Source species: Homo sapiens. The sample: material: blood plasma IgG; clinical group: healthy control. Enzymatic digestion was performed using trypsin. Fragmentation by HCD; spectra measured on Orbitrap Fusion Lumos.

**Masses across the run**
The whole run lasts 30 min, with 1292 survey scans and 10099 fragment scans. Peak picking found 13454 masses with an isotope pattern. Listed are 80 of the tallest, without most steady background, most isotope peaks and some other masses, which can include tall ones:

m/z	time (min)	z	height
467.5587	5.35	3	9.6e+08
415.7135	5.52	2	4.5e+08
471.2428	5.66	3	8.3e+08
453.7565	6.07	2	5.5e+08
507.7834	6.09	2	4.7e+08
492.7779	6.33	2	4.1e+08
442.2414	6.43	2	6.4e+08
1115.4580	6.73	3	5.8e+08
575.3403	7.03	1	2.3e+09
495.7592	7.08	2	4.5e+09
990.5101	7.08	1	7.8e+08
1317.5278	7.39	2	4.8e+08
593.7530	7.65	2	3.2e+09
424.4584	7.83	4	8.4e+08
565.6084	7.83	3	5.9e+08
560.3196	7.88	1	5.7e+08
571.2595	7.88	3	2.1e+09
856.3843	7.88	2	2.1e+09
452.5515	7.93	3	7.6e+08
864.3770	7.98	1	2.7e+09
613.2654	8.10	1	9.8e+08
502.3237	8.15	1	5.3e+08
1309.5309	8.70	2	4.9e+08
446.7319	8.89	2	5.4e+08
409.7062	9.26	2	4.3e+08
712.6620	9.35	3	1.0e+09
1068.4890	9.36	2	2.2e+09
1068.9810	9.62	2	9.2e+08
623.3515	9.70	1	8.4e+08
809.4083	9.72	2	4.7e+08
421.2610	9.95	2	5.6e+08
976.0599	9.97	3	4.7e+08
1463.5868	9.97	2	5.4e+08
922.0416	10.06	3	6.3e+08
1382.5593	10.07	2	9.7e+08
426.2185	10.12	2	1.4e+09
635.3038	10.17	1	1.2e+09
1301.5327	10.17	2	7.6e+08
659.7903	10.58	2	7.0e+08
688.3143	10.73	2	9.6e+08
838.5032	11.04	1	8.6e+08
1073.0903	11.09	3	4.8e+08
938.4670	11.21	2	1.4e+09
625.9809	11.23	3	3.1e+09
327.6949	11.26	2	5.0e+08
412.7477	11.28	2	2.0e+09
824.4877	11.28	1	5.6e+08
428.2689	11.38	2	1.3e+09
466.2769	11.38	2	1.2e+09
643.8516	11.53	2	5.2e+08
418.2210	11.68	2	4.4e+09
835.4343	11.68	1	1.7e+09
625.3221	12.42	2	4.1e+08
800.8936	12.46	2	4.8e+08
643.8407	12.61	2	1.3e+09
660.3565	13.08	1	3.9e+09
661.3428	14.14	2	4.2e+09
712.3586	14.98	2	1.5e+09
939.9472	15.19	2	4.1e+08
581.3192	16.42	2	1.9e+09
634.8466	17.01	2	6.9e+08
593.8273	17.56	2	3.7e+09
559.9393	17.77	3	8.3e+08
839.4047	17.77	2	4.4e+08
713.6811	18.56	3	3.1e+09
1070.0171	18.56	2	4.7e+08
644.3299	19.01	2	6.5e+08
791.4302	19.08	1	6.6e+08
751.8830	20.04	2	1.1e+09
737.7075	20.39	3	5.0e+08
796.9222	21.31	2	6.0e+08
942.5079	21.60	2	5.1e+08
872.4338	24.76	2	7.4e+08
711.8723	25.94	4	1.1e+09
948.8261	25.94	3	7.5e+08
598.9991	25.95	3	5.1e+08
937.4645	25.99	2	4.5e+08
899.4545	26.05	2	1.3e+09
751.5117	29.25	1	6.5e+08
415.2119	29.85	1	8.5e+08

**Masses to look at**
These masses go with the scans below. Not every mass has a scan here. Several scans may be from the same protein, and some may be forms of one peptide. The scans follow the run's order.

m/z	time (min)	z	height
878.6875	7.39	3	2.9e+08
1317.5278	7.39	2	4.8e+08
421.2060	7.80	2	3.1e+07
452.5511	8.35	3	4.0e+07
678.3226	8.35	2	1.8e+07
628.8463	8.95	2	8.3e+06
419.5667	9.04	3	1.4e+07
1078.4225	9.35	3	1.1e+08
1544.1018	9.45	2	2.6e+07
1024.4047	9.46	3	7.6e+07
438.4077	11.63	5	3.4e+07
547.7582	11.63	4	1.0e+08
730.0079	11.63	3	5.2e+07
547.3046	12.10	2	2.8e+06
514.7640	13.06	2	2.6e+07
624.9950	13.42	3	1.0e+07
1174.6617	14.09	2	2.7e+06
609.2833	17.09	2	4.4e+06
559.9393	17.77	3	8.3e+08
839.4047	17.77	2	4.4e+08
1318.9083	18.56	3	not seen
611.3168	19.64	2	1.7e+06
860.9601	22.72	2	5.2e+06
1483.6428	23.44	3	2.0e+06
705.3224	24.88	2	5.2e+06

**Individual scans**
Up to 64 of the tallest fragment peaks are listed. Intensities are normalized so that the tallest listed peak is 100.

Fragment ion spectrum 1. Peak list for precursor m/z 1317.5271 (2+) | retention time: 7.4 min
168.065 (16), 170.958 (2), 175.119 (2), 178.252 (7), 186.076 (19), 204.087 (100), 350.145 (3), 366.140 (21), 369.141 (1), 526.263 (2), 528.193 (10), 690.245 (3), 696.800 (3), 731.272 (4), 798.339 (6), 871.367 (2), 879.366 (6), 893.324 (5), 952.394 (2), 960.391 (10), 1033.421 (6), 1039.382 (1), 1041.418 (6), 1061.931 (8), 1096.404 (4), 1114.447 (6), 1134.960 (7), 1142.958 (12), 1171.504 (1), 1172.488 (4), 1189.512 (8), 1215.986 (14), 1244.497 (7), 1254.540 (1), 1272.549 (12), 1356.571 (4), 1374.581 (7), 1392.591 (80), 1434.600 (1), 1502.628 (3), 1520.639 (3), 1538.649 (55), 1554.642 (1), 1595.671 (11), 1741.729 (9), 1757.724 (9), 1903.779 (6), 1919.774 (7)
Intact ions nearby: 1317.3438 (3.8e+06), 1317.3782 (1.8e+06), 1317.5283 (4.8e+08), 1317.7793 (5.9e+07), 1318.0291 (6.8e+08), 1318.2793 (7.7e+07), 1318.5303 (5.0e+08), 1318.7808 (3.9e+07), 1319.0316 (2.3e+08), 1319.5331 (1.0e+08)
Top candidate: EEQYN[Glycan:HexNAc4Hex3Fuc1]STYR (fairly confident)
Source protein: Immunoglobulin gamma-1 heavy chain (P0DOX5) (or a close relative)
Assignments:
- 175.119: y1+
- 526.263: y4+
- 369.141: b3-H2O+
- 168.065: HexNAc-2H2O oxonium
- 186.076: HexNAc-H2O oxonium
- 204.087: HexNAc oxonium
- 366.140: HexHexNAc oxonium
- 528.193: Hex2HexNAc oxonium
- 696.800: Y1++
- 798.339: Y2++
- 871.367: Y2+Fuc++
- 879.366: Y3++
- 960.391: Y4++
- 1041.418: Y5++
- 1189.512: Y0+
- 1392.591: Y1+
- 1538.649: Y1+Fuc+
- 1595.671: Y2+
- 1741.729: Y2+Fuc+
- 1757.724: Y3+
- 1919.774: Y4+

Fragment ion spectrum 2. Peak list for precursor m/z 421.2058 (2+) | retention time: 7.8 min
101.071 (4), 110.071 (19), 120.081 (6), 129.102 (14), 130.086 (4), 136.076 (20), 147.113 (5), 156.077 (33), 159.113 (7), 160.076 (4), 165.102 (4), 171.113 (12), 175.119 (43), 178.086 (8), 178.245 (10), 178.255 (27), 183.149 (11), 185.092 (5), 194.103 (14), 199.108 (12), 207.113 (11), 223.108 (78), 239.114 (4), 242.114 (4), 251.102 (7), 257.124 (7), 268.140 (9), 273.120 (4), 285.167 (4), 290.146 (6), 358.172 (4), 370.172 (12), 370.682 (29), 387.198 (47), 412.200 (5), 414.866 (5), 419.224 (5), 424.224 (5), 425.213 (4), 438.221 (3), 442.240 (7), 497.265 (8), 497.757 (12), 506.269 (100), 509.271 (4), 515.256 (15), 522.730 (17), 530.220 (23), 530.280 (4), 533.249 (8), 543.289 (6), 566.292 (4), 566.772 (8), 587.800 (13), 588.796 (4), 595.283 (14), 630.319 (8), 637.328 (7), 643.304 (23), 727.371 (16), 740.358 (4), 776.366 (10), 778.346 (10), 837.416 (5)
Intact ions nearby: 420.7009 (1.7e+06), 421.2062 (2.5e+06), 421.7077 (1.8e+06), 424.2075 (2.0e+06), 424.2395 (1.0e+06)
Top candidate: TPLGDTTH (confident)
Source protein: Immunoglobulin heavy constant gamma 3 (IGHG3, P01860)
Assignments:
- 156.077: y1+
- 257.124: y2+
- 358.172: y3+
- 530.220: y5+
- 643.304: y6+
- 740.358: y7+
- 370.682: y7++
- 199.108: b2+
- 239.114: y2-H2O+
- 171.113: a2+
- 412.200: p-H2O++
- 110.071: immonium H

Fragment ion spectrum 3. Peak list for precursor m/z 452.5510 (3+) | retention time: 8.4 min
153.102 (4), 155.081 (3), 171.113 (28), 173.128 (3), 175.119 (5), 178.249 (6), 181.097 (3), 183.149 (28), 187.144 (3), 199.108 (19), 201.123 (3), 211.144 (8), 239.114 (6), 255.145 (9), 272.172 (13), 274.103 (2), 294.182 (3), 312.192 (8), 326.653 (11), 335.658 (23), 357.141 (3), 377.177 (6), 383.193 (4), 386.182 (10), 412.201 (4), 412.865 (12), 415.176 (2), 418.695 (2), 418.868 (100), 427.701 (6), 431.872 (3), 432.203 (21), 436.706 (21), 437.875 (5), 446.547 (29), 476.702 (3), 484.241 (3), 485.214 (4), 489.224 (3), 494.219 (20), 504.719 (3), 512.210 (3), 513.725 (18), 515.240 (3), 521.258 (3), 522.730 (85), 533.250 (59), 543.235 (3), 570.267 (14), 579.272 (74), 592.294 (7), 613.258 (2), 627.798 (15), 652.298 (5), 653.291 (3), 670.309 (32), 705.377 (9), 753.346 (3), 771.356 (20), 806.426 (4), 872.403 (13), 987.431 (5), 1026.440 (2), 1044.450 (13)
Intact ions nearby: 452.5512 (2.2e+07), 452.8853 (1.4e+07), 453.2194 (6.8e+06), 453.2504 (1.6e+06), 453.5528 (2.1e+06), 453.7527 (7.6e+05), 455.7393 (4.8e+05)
Compared with scan 2, the neutral mass is about 514.23 Da heavier. Recurring here: scan 2's b2+. Moved by the same mass, divided by the ion's charge: that scan's y1+ to 670.309 (y5+ here), y2+ to 771.356 (y6+ here), y3+ to 872.403 (y7+ here), y5+ to 1044.450 (y9+ here), y7++ to 627.798 (y11++ here).
Top candidate: TPLGDTTHTC[Carbamidomethyl]PR (confident)
Source protein: Immunoglobulin heavy constant gamma 3 (IGHG3, P01860)
Assignments:
- 175.119: y1+
- 272.172: y2+
- 432.203: y3+
- 533.250: y4+
- 670.309: y5+
- 335.658: y5++
- 771.356: y6+
- 386.182: y6++
- 872.403: y7+
- 436.706: y7++
- 987.431: y8+
- 494.219: y8++
- 1044.450: y9+
- 522.730: y9++
- 579.272: y10++
- 627.798: y11++
- 418.868: y11+++
- 199.108: b2+
- 312.192: b3+
- 484.241: b5+
- 412.201: b8++
- 255.145: y2-NH3+
- 415.176: y3-NH3+
- 515.240: y4-H2O+
- 652.298: y5-H2O+
- 326.653: y5-H2O++
- 753.346: y6-H2O+
- 377.177: y6-H2O++
- 427.701: y7-H2O++
- 485.214: y8-H2O++
- 1026.440: y9-H2O+
- 513.725: y9-H2O++
- 570.267: y10-H2O++
- 181.097: b2-H2O+
- 294.182: b3-H2O+
- 171.113: a2+
- 446.547: p-H2O+++
- 183.149: int PL-CO
- 211.144: int PL
- 239.114: int TH
- 274.103: int GDT
- 383.193: int PLGD

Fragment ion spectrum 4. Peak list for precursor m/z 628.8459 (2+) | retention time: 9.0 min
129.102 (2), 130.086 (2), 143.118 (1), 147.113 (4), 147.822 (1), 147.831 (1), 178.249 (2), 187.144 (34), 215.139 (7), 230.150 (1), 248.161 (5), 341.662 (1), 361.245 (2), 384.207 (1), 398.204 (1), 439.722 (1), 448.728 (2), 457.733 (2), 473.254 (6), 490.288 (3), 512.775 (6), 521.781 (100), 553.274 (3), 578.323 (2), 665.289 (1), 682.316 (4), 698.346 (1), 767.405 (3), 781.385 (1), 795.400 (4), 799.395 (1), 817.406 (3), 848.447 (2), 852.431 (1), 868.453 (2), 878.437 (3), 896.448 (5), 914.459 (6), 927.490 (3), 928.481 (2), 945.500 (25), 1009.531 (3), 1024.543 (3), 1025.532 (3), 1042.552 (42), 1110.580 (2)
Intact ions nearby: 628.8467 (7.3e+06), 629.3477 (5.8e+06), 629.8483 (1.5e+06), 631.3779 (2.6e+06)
Top candidate: TLPPSRDELTK (confident)
Source protein: Immunoglobulin gamma-1 heavy chain (P0DOX5) (or a close relative)
Assignments:
- 147.113: y1+
- 248.161: y2+
- 361.245: y3+
- 490.288: y4+
- 848.447: y7+
- 945.500: y8+
- 473.254: y8++
- 1042.552: y9+
- 521.781: y9++
- 578.323: y10++
- 215.139: b2+
- 767.405: b7+
- 384.207: b7++
- 896.448: b8+
- 448.728: b8++
- 1009.531: b9+
- 1110.580: b10+
- 129.102: y1-H2O+
- 130.086: y1-NH3+
- 230.150: y2-H2O+
- 927.490: y8-H2O+
- 928.481: y8-NH3+
- 1024.543: y9-H2O+
- 1025.532: y9-NH3+
- 512.775: y9-H2O++
- 878.437: b8-H2O+
- 439.722: b8-H2O++
- 187.144: a2+
- 868.453: a8+
- 553.274: int PPSRD
- 682.316: int PPSRDE
- 698.346: int PSRDEL

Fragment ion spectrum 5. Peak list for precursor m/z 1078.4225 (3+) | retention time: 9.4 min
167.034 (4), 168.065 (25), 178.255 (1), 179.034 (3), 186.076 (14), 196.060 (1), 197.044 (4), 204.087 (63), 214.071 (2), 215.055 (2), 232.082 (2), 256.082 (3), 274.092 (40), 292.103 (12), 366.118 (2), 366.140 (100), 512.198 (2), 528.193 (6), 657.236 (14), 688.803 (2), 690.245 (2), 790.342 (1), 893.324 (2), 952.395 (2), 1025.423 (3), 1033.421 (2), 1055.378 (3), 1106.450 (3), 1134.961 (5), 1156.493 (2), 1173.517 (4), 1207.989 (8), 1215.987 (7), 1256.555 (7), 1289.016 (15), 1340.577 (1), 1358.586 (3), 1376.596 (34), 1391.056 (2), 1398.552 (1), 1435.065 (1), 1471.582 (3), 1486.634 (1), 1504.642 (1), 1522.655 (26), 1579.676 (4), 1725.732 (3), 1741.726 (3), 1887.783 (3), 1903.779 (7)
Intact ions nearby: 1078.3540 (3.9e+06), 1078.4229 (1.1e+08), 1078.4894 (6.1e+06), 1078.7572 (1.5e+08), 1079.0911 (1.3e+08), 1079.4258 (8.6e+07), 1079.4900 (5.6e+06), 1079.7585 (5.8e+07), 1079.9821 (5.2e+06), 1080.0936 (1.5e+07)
Top candidate: unknown

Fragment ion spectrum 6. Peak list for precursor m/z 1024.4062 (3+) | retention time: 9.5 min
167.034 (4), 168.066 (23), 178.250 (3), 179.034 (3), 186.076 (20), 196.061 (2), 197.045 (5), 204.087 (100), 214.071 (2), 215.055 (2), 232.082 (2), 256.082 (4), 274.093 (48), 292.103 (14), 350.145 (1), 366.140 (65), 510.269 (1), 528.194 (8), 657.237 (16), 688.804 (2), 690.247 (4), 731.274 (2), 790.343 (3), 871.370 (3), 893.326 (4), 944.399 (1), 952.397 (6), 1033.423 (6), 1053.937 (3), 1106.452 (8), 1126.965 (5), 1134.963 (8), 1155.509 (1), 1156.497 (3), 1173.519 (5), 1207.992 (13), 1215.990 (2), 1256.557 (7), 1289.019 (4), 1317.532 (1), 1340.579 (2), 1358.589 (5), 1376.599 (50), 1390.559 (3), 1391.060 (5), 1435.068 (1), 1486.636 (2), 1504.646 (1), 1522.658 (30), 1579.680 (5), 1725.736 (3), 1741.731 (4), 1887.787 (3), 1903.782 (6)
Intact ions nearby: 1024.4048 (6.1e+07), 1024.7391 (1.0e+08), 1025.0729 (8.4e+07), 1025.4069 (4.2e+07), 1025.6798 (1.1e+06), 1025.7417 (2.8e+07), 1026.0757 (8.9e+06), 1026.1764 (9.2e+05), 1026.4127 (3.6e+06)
Top candidate: no peptide assigned

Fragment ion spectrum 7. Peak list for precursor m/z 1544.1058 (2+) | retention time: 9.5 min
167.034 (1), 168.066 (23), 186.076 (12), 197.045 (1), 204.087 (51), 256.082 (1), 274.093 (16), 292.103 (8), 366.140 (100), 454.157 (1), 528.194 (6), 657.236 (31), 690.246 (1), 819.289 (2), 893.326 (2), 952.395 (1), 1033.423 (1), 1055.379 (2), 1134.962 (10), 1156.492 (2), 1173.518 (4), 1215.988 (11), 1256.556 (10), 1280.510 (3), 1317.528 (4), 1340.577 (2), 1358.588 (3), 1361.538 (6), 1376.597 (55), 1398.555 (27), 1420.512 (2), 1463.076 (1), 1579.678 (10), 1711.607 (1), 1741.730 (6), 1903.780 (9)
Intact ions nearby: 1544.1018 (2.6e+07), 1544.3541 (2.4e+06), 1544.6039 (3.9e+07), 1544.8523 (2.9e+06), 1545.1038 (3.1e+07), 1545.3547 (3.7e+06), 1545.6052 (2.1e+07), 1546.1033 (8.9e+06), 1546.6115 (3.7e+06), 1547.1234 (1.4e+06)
Top candidate: unknown

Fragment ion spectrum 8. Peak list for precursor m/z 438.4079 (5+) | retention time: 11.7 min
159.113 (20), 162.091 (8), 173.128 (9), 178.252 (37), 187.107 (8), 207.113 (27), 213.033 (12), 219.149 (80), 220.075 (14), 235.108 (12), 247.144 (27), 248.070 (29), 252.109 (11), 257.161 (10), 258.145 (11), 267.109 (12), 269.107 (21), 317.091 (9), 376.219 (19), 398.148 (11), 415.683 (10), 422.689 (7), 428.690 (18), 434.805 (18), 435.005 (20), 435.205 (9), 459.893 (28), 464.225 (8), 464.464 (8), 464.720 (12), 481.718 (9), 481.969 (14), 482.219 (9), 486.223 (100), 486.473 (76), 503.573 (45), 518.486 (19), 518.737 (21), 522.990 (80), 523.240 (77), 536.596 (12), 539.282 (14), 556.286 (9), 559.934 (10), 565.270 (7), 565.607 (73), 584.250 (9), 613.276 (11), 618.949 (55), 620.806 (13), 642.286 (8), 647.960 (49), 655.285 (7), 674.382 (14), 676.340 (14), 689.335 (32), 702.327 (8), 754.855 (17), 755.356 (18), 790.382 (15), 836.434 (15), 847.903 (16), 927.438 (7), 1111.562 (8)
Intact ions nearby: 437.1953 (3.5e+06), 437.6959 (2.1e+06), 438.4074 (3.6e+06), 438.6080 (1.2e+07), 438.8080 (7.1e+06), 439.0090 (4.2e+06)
Top candidate: VFSC[Carbamidomethyl]SVMHEALHNHYTQK (confident)
Source protein: Immunoglobulin gamma-1 heavy chain (P0DOX5) (or a close relative)
Assignments:
- 376.219: y3+
- 539.282: y4+
- 676.340: y5+
- 790.382: y6+
- 927.438: y7+
- 464.225: y7++
- 1111.562: y9+
- 556.286: y9++
- 620.806: y10++
- 689.335: y11++
- 459.893: y11+++
- 754.855: y12++
- 503.573: y12+++
- 536.596: y13+++
- 847.903: y14++
- 565.607: y14+++
- 618.949: y15+++
- 647.960: y16+++
- 247.144: b2+
- 257.161: y2-H2O+
- 258.145: y2-NH3+
- 219.149: a2+
- 434.805: p-H2O^5
- 435.005: p-NH3^5
- 159.113: int SV-CO
- 187.107: int SV
- 207.113: int FS-CO
- 220.075: int SC[Carbamidomethyl]-CO
- 235.108: int FS
- 248.070: int SC[Carbamidomethyl]
- 252.109: int HN
- 267.109: int HE
- 269.107: int MH
- 398.148: int MHE
- 435.205: p-NH3^5 isotope
- 755.356: y12++ isotope

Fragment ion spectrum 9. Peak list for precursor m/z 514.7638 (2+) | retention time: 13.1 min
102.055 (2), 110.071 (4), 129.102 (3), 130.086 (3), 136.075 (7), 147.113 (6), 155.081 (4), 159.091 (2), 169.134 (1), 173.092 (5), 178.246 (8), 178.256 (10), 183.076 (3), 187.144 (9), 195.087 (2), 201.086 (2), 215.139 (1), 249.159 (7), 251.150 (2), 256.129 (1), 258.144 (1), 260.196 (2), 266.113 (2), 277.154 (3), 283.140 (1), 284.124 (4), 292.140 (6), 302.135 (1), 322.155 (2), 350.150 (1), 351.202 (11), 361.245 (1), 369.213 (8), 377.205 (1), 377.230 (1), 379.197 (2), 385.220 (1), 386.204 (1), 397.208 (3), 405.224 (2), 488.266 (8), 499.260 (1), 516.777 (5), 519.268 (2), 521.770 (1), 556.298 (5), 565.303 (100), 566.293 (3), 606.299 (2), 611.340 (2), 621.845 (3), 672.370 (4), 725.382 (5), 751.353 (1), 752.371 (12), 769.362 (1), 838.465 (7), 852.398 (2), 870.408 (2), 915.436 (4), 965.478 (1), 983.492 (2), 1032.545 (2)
Top candidate: IYWYQQK (tentative); alternatively LYWYQQK (tentative)
Source protein: Immunoglobulin lambda variable 5-39 (IGLV5-39, A0A0G2JS06) (or a close relative), if the peptide is right
Assignments (top candidate):
- 147.113: y1+
- 566.293: y4+
- 752.371: y5+
- 915.436: y6+
- 277.154: b2+
- 129.102: y1-H2O+
- 130.086: y1-NH3+
- 258.144: y2-NH3+
- 385.220: y3-H2O+
- 386.204: y3-NH3+
- 249.159: a2+
- 136.075: immonium Y
- 159.091: immonium W

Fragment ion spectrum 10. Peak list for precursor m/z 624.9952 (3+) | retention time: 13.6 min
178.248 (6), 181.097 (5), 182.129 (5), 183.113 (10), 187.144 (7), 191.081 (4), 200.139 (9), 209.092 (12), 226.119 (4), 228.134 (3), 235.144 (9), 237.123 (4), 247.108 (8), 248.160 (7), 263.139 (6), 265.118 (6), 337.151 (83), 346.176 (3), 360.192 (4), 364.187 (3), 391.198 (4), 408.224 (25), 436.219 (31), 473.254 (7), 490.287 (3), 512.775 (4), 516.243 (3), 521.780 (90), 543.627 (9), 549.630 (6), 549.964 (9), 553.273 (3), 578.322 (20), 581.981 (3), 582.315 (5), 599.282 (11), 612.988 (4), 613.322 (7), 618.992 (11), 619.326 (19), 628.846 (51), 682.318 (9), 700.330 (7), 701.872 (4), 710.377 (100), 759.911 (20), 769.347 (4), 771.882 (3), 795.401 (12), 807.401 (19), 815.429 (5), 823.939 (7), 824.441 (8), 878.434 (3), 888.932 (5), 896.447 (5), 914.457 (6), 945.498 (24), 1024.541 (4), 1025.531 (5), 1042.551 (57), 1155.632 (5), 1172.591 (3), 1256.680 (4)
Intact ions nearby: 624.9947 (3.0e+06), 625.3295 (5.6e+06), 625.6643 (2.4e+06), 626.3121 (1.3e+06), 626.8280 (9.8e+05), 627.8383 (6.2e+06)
Against scan 4, the neutral mass is about 616.29 Da heavier. Shared peaks include scan 4's y2+, y4+, y8+, y8++, y9+, y9++ and y10++.
Top candidate: EPQVYTLPPSRDELTK (confident)
Source protein: Immunoglobulin gamma-1 heavy chain (P0DOX5) (or a close relative)
Assignments:
- 248.160: y2+
- 490.287: y4+
- 945.498: y8+
- 473.254: y8++
- 1042.551: y9+
- 521.780: y9++
- 1155.632: y10+
- 578.322: y10++
- 1256.680: y11+
- 628.846: y11++
- 710.377: y12++
- 759.911: y13++
- 823.939: y14++
- 549.630: y14+++
- 581.981: y15+++
- 1025.531: b9+
- 1024.541: y9-H2O+
- 512.775: y9-H2O++
- 815.429: y14-NH3++
- 209.092: b2-H2O+
- 337.151: b3-H2O+
- 436.219: b4-H2O+
- 599.282: b5-H2O+
- 700.330: b6-H2O+
- 618.992: p-H2O+++
- 619.326: p-NH3+++
- 200.139: int QV-CO
- 226.119: int PQ
- 228.134: int QV
- 235.144: int VY-CO
- 237.123: int YT-CO
- 247.108: int YT-H2O
- 263.139: int VY
- 265.118: int YT
- 346.176: int VYT-H2O
- 364.187: int VYT
- 391.198: int QVY
- 553.273: int PPSRD
- 682.318: int PPSRDE
- 549.964: y14+++ isotope
- 582.315: y15+++ isotope
- 824.441: y14++ isotope

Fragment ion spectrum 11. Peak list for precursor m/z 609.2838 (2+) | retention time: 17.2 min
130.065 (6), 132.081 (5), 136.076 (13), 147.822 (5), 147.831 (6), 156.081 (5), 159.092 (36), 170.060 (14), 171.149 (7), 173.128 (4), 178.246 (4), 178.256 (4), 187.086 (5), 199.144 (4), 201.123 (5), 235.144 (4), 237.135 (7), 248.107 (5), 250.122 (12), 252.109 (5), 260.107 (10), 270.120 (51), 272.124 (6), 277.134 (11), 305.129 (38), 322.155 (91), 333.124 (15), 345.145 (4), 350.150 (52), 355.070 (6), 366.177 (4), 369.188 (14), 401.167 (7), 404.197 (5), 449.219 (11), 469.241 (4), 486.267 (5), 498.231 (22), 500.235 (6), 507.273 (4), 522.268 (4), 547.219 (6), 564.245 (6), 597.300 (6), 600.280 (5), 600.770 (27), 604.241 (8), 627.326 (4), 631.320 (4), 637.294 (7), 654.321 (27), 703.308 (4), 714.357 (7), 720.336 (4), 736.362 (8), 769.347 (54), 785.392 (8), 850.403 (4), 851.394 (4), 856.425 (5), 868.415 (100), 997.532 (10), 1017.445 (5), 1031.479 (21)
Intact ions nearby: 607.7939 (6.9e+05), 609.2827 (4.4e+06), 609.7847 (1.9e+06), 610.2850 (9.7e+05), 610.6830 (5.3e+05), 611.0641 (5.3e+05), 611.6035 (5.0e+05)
Top candidate: WYVDGVEVHN (confident)
Source protein: Immunoglobulin gamma-1 heavy chain (P0DOX5) (or a close relative)
Assignments:
- 270.120: y2+
- 369.188: y3+
- 498.231: y4+
- 597.300: y5+
- 654.321: y6+
- 769.347: y7+
- 868.415: y8+
- 1031.479: y9+
- 350.150: b2+
- 449.219: b3+
- 564.245: b4+
- 720.336: b6+
- 252.109: y2-H2O+
- 637.294: y6-NH3+
- 850.403: y8-H2O+
- 851.394: y8-NH3+
- 322.155: a2+
- 600.280: p-H2O++
- 600.770: p-NH3++
- 237.135: int VH
- 272.124: int VDG
- 366.177: int EVH
- 401.167: int DGVE
- 136.076: immonium Y
- 159.092: immonium W

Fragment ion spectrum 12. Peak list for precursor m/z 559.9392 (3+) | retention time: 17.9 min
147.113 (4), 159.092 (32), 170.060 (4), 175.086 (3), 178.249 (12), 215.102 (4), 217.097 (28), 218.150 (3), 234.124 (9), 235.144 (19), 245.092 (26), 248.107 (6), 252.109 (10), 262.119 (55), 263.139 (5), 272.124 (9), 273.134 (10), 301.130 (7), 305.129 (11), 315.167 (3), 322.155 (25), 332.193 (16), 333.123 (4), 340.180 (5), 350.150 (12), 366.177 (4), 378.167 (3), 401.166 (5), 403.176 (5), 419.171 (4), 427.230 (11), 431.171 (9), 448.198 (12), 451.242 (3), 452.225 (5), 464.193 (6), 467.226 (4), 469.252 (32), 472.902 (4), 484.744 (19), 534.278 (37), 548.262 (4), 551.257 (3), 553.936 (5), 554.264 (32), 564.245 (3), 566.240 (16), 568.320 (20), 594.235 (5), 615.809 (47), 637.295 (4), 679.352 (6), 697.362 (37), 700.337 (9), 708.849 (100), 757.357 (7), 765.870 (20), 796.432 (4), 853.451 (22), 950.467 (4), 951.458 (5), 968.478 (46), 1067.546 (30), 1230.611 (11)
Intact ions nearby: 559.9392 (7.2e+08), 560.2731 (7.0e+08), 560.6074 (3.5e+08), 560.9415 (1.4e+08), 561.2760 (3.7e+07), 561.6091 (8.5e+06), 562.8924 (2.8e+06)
Top candidate: FNWYVDGVEVHNAK (confident)
Source protein: Immunoglobulin gamma-1 heavy chain (P0DOX5) (or a close relative)
Assignments:
- 147.113: y1+
- 218.150: y2+
- 332.193: y3+
- 469.252: y4+
- 568.320: y5+
- 697.362: y6+
- 796.432: y7+
- 853.451: y8+
- 427.230: y8++
- 968.478: y9+
- 484.744: y9++
- 1067.546: y10+
- 534.278: y10++
- 1230.611: y11+
- 615.809: y11++
- 708.849: y12++
- 472.902: y12+++
- 765.870: y13++
- 262.119: b2+
- 448.198: b3+
- 315.167: y3-NH3+
- 451.242: y4-H2O+
- 452.225: y4-NH3+
- 679.352: y6-H2O+
- 340.180: y6-H2O++
- 950.467: y9-H2O+
- 951.458: y9-NH3+
- 700.337: y12-NH3++
- 245.092: b2-NH3+
- 431.171: b3-NH3+
- 594.235: b4-NH3+
- 234.124: a2+
- 553.936: p-H2O+++
- 554.264: p-NH3+++
- 215.102: int VD
- 235.144: int YV-CO
- 252.109: int HN
- 263.139: int YV
- 272.124: int VDG
- 273.134: int NW-CO
- 301.130: int NW
- 322.155: int WY-CO
- 350.150: int WY
- 366.177: int EVH
- 378.167: int YVD
- 401.166: int DGVE
- 464.193: int NWY
- 564.245: int WYVD
- 159.092: immonium W

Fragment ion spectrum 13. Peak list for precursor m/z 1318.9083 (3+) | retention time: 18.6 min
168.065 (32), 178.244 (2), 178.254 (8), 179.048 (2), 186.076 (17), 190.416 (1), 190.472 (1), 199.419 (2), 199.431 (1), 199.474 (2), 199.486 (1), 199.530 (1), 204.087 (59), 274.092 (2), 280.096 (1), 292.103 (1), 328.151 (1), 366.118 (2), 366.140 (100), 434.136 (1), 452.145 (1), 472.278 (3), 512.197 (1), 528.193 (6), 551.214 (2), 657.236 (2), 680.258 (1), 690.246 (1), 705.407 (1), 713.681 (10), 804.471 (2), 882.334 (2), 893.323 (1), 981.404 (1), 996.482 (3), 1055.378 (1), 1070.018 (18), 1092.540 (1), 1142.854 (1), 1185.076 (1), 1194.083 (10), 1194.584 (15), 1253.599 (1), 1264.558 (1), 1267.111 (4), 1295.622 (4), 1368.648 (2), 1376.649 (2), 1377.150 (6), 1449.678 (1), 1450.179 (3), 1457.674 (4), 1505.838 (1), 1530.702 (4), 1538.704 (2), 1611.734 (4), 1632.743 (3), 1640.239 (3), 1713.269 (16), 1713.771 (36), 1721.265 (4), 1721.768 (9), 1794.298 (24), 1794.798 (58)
Top candidate: none found

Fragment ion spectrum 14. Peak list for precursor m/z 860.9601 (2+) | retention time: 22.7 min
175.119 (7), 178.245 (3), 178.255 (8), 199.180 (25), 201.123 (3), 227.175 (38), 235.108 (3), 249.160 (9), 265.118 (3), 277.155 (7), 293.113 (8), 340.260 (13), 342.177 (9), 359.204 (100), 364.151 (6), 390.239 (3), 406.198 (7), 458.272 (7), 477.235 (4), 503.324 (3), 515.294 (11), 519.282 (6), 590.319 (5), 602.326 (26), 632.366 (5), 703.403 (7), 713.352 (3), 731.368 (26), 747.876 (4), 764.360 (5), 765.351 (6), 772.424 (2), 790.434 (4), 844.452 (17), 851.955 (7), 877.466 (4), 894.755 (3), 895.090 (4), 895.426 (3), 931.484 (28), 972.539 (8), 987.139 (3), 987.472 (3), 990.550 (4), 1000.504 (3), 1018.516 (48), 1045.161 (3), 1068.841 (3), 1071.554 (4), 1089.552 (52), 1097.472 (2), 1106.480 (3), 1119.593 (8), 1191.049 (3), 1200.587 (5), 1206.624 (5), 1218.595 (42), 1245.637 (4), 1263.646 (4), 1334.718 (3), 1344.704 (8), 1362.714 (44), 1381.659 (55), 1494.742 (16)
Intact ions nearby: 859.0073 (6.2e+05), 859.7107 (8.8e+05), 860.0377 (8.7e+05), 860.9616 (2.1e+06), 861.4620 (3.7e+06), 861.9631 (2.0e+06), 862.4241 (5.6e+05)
Top candidate: no confident match

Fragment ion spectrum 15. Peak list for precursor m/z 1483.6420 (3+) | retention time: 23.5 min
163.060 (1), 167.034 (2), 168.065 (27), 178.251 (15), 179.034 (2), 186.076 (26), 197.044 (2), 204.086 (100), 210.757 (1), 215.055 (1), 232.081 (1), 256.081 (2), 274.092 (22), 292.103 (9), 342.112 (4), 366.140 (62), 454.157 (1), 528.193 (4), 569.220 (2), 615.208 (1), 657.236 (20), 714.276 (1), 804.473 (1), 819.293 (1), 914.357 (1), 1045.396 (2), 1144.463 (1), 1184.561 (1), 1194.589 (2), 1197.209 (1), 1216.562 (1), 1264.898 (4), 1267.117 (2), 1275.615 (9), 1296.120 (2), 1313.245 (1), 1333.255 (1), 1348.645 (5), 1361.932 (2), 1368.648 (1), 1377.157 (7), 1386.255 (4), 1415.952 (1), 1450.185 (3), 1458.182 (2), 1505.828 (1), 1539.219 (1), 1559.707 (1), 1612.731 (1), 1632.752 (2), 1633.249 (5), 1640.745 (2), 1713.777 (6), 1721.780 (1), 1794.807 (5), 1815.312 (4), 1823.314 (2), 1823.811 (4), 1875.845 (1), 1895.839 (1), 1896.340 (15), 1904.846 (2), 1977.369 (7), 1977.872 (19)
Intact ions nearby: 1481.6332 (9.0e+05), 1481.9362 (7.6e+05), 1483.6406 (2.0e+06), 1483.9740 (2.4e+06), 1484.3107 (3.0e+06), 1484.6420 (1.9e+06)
Top candidate: LAGKPTHVN[Glycan:HexNAc5Hex4Fuc1NeuAc1]VSVVMAEVDGTC[Carbamidomethyl]Y via the M+1 peak (fairly confident)
Source protein: Isoform 1 of Immunoglobulin heavy constant alpha 1 (IGHA1, P01876-1)
Assignments:
- 342.112: y2+
- 615.208: y5+
- 714.276: y6+
- 914.357: y8+
- 1045.396: y9+
- 1144.463: y10+
- 804.473: b8+
- 168.065: HexNAc-2H2O oxonium
- 186.076: HexNAc-H2O oxonium
- 204.086: HexNAc oxonium
- 274.092: NeuAc-H2O oxonium
- 292.103: NeuAc oxonium
- 366.140: HexHexNAc oxonium
- 528.193: Hex2HexNAc oxonium
- 657.236: HexHexNAcNeuAc oxonium
- 1275.615: Y1++
- 1348.645: Y1+Fuc++
- 1377.157: Y2++
- 1450.185: Y2+Fuc++
- 1458.182: Y3++
- 1539.219: Y4++

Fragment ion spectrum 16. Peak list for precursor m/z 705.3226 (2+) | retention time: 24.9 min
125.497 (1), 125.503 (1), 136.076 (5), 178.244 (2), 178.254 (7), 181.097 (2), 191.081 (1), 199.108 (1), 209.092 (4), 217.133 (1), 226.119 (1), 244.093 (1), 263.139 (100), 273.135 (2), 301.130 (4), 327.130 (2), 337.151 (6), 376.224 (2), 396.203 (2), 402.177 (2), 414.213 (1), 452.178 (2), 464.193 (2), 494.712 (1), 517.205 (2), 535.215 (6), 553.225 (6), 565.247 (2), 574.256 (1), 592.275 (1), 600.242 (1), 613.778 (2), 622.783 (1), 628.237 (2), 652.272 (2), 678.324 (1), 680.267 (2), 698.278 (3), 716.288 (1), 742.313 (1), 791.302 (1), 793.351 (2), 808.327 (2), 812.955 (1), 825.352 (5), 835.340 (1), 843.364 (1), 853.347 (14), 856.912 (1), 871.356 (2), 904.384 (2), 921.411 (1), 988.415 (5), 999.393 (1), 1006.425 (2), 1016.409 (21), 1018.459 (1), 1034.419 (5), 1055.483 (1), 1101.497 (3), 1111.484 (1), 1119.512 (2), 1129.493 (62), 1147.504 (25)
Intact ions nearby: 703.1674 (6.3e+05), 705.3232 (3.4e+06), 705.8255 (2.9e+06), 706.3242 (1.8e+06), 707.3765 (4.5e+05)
Top candidate: EPQDTYHYLPF (confident)
Source protein: Clusterin (CLU, P10909)
Assignments:
- 263.139: y2+
- 376.224: y3+
- 1055.483: y8+
- 592.275: y9++
- 871.356: b7+
- 1034.419: b8+
- 1147.504: b9+
- 574.256: b9++
- 622.783: b10++
- 209.092: b2-H2O+
- 337.151: b3-H2O+
- 452.178: b4-H2O+
- 553.225: b5-H2O+
- 716.288: b6-H2O+
- 853.347: b7-H2O+
- 1016.409: b8-H2O+
- 1129.493: b9-H2O+
- 565.247: b9-H2O++
- 613.778: b10-H2O++
- 199.108: a2+
- 843.364: a7+
- 1006.425: a8+
- 1119.512: a9+
- 226.119: int PQ
- 244.093: int QD
- 273.135: int YH-CO
- 301.130: int YH
- 402.177: int TYH
- 414.213: int HYL
- 464.193: int YHY
- 517.205: int DTYH
- 742.313: int PQDTYH
- 136.076: immonium Y

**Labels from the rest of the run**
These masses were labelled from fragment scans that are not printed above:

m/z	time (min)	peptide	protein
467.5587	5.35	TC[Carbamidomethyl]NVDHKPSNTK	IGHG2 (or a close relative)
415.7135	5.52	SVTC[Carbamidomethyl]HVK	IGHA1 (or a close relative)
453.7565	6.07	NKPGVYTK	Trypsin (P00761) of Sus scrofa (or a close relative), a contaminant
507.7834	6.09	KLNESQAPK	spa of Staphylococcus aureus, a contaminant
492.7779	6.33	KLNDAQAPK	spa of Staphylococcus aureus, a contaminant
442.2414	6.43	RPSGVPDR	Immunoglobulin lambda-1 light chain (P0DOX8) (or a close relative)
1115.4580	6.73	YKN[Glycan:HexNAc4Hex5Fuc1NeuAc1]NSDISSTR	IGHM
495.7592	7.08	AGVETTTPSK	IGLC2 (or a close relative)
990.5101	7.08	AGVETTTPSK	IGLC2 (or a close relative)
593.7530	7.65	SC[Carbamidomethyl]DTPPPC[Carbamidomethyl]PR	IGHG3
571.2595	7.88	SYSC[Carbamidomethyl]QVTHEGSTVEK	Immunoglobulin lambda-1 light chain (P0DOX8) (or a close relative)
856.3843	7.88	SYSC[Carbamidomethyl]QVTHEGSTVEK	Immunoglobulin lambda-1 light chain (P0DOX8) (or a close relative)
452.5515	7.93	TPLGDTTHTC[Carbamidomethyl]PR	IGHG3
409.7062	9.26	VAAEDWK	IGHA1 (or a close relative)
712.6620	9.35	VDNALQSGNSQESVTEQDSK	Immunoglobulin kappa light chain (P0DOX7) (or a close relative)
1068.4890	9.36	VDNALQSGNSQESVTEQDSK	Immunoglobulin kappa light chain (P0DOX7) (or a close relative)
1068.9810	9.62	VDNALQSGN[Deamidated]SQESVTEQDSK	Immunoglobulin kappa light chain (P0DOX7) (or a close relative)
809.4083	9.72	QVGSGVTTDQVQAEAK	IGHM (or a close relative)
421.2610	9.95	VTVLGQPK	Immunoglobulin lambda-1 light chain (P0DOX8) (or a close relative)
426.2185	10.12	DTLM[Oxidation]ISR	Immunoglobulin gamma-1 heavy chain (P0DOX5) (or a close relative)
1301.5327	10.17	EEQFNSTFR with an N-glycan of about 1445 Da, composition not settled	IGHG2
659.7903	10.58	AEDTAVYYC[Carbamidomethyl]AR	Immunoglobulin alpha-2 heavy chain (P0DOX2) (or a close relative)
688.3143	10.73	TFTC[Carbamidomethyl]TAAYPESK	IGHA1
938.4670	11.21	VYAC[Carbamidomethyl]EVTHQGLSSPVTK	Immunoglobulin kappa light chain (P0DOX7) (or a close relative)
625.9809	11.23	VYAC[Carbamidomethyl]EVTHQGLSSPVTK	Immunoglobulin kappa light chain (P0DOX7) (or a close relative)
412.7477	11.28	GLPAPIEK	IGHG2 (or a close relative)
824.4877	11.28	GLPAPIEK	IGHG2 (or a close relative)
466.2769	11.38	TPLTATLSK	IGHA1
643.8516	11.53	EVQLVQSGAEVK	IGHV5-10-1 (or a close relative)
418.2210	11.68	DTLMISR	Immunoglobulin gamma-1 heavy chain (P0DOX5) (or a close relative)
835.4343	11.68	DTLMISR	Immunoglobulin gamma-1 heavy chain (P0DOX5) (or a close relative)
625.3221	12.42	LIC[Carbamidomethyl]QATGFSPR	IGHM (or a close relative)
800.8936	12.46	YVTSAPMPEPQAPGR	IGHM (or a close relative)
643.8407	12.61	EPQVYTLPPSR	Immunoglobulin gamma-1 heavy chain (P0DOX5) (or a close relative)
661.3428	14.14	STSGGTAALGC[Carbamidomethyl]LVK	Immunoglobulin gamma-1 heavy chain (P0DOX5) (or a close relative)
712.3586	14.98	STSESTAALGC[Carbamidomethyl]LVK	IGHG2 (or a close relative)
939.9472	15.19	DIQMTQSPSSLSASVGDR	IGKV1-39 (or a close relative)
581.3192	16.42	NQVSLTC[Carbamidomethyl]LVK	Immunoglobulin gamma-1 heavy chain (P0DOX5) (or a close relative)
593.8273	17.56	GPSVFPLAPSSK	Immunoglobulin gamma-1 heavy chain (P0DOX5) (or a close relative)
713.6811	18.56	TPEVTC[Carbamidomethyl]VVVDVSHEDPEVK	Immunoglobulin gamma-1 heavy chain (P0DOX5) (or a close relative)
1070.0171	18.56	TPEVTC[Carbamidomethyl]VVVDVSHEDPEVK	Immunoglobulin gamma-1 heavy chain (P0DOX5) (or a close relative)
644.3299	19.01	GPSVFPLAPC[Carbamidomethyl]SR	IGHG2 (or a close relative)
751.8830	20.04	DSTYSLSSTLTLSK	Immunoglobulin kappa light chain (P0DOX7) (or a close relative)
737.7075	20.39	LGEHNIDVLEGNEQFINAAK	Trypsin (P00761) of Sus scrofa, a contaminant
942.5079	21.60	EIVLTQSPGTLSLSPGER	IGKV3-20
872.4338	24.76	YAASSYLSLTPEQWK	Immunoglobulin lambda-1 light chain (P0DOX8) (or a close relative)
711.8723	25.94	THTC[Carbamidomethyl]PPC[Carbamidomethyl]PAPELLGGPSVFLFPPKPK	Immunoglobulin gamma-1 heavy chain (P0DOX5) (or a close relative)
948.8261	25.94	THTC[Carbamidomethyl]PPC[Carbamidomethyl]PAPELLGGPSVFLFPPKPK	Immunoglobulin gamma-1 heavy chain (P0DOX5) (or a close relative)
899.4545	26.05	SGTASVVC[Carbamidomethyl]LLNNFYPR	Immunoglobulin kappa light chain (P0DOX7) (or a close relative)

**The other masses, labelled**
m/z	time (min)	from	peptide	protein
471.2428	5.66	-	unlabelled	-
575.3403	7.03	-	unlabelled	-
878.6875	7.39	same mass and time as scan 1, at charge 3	EEQYN[Glycan:HexNAc4Hex3Fuc1]STYR	Immunoglobulin gamma-1 heavy chain (P0DOX5) (or a close relative)
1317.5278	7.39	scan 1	EEQYN[Glycan:HexNAc4Hex3Fuc1]STYR	Immunoglobulin gamma-1 heavy chain (P0DOX5) (or a close relative)
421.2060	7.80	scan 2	TPLGDTTH	IGHG3
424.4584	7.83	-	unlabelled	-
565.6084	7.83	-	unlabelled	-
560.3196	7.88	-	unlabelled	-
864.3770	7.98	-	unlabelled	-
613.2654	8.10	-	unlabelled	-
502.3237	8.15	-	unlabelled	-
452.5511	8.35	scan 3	TPLGDTTHTC[Carbamidomethyl]PR	IGHG3
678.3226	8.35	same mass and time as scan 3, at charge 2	TPLGDTTHTC[Carbamidomethyl]PR	IGHG3
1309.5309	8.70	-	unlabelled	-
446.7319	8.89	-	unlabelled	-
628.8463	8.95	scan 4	TLPPSRDELTK	Immunoglobulin gamma-1 heavy chain (P0DOX5) (or a close relative)
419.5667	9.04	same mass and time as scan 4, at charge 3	TLPPSRDELTK	Immunoglobulin gamma-1 heavy chain (P0DOX5) (or a close relative)
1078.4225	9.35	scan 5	unlabelled	-
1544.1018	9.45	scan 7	unlabelled	-
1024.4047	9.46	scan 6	unlabelled	-
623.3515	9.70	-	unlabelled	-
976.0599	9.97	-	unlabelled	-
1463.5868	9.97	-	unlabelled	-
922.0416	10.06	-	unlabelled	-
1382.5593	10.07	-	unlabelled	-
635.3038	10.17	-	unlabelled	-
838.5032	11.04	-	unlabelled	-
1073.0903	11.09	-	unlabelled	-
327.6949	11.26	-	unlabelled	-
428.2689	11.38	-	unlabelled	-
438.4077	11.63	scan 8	VFSC[Carbamidomethyl]SVMHEALHNHYTQK	Immunoglobulin gamma-1 heavy chain (P0DOX5) (or a close relative)
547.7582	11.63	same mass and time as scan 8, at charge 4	VFSC[Carbamidomethyl]SVMHEALHNHYTQK	Immunoglobulin gamma-1 heavy chain (P0DOX5) (or a close relative)
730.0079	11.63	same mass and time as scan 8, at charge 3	VFSC[Carbamidomethyl]SVMHEALHNHYTQK	Immunoglobulin gamma-1 heavy chain (P0DOX5) (or a close relative)
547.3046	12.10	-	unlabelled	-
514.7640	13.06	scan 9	IYWYQQK (only a guess)	IGLV5-39 (or a close relative), if the peptide is right
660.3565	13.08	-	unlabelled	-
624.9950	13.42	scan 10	EPQVYTLPPSRDELTK	Immunoglobulin gamma-1 heavy chain (P0DOX5) (or a close relative)
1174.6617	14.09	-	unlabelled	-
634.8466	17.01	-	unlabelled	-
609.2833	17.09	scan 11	WYVDGVEVHN	Immunoglobulin gamma-1 heavy chain (P0DOX5) (or a close relative)
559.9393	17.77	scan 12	FNWYVDGVEVHNAK	Immunoglobulin gamma-1 heavy chain (P0DOX5) (or a close relative)
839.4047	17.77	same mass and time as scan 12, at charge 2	FNWYVDGVEVHNAK	Immunoglobulin gamma-1 heavy chain (P0DOX5) (or a close relative)
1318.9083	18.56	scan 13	unlabelled	-
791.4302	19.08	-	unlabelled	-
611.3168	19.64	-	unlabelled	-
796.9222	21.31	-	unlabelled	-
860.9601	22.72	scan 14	unlabelled	-
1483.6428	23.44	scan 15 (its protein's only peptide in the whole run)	LAGKPTHVN[Glycan:HexNAc5Hex4Fuc1NeuAc1]VSVVMAEVDGTC[Carbamidomethyl]Y via the M+1 peak	IGHA1 (rests on one peptide)
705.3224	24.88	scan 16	EPQDTYHYLPF	CLU
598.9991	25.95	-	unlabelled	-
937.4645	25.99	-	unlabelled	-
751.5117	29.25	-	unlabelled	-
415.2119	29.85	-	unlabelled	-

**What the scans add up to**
- Scans 1, 4, 8, 10, 11 and 12: 6 peptides of Immunoglobulin gamma-1 heavy chain (P0DOX5). These scans cover residues 277-290, 295-303, 347-362 and 424-441 of its 449 residues. Each could also come from a close relative.
- Scans 2 and 3: 2 peptides of Immunoglobulin heavy constant gamma 3 (IGHG3, P01860). These scans cover residues 102-113 of its 446 residues.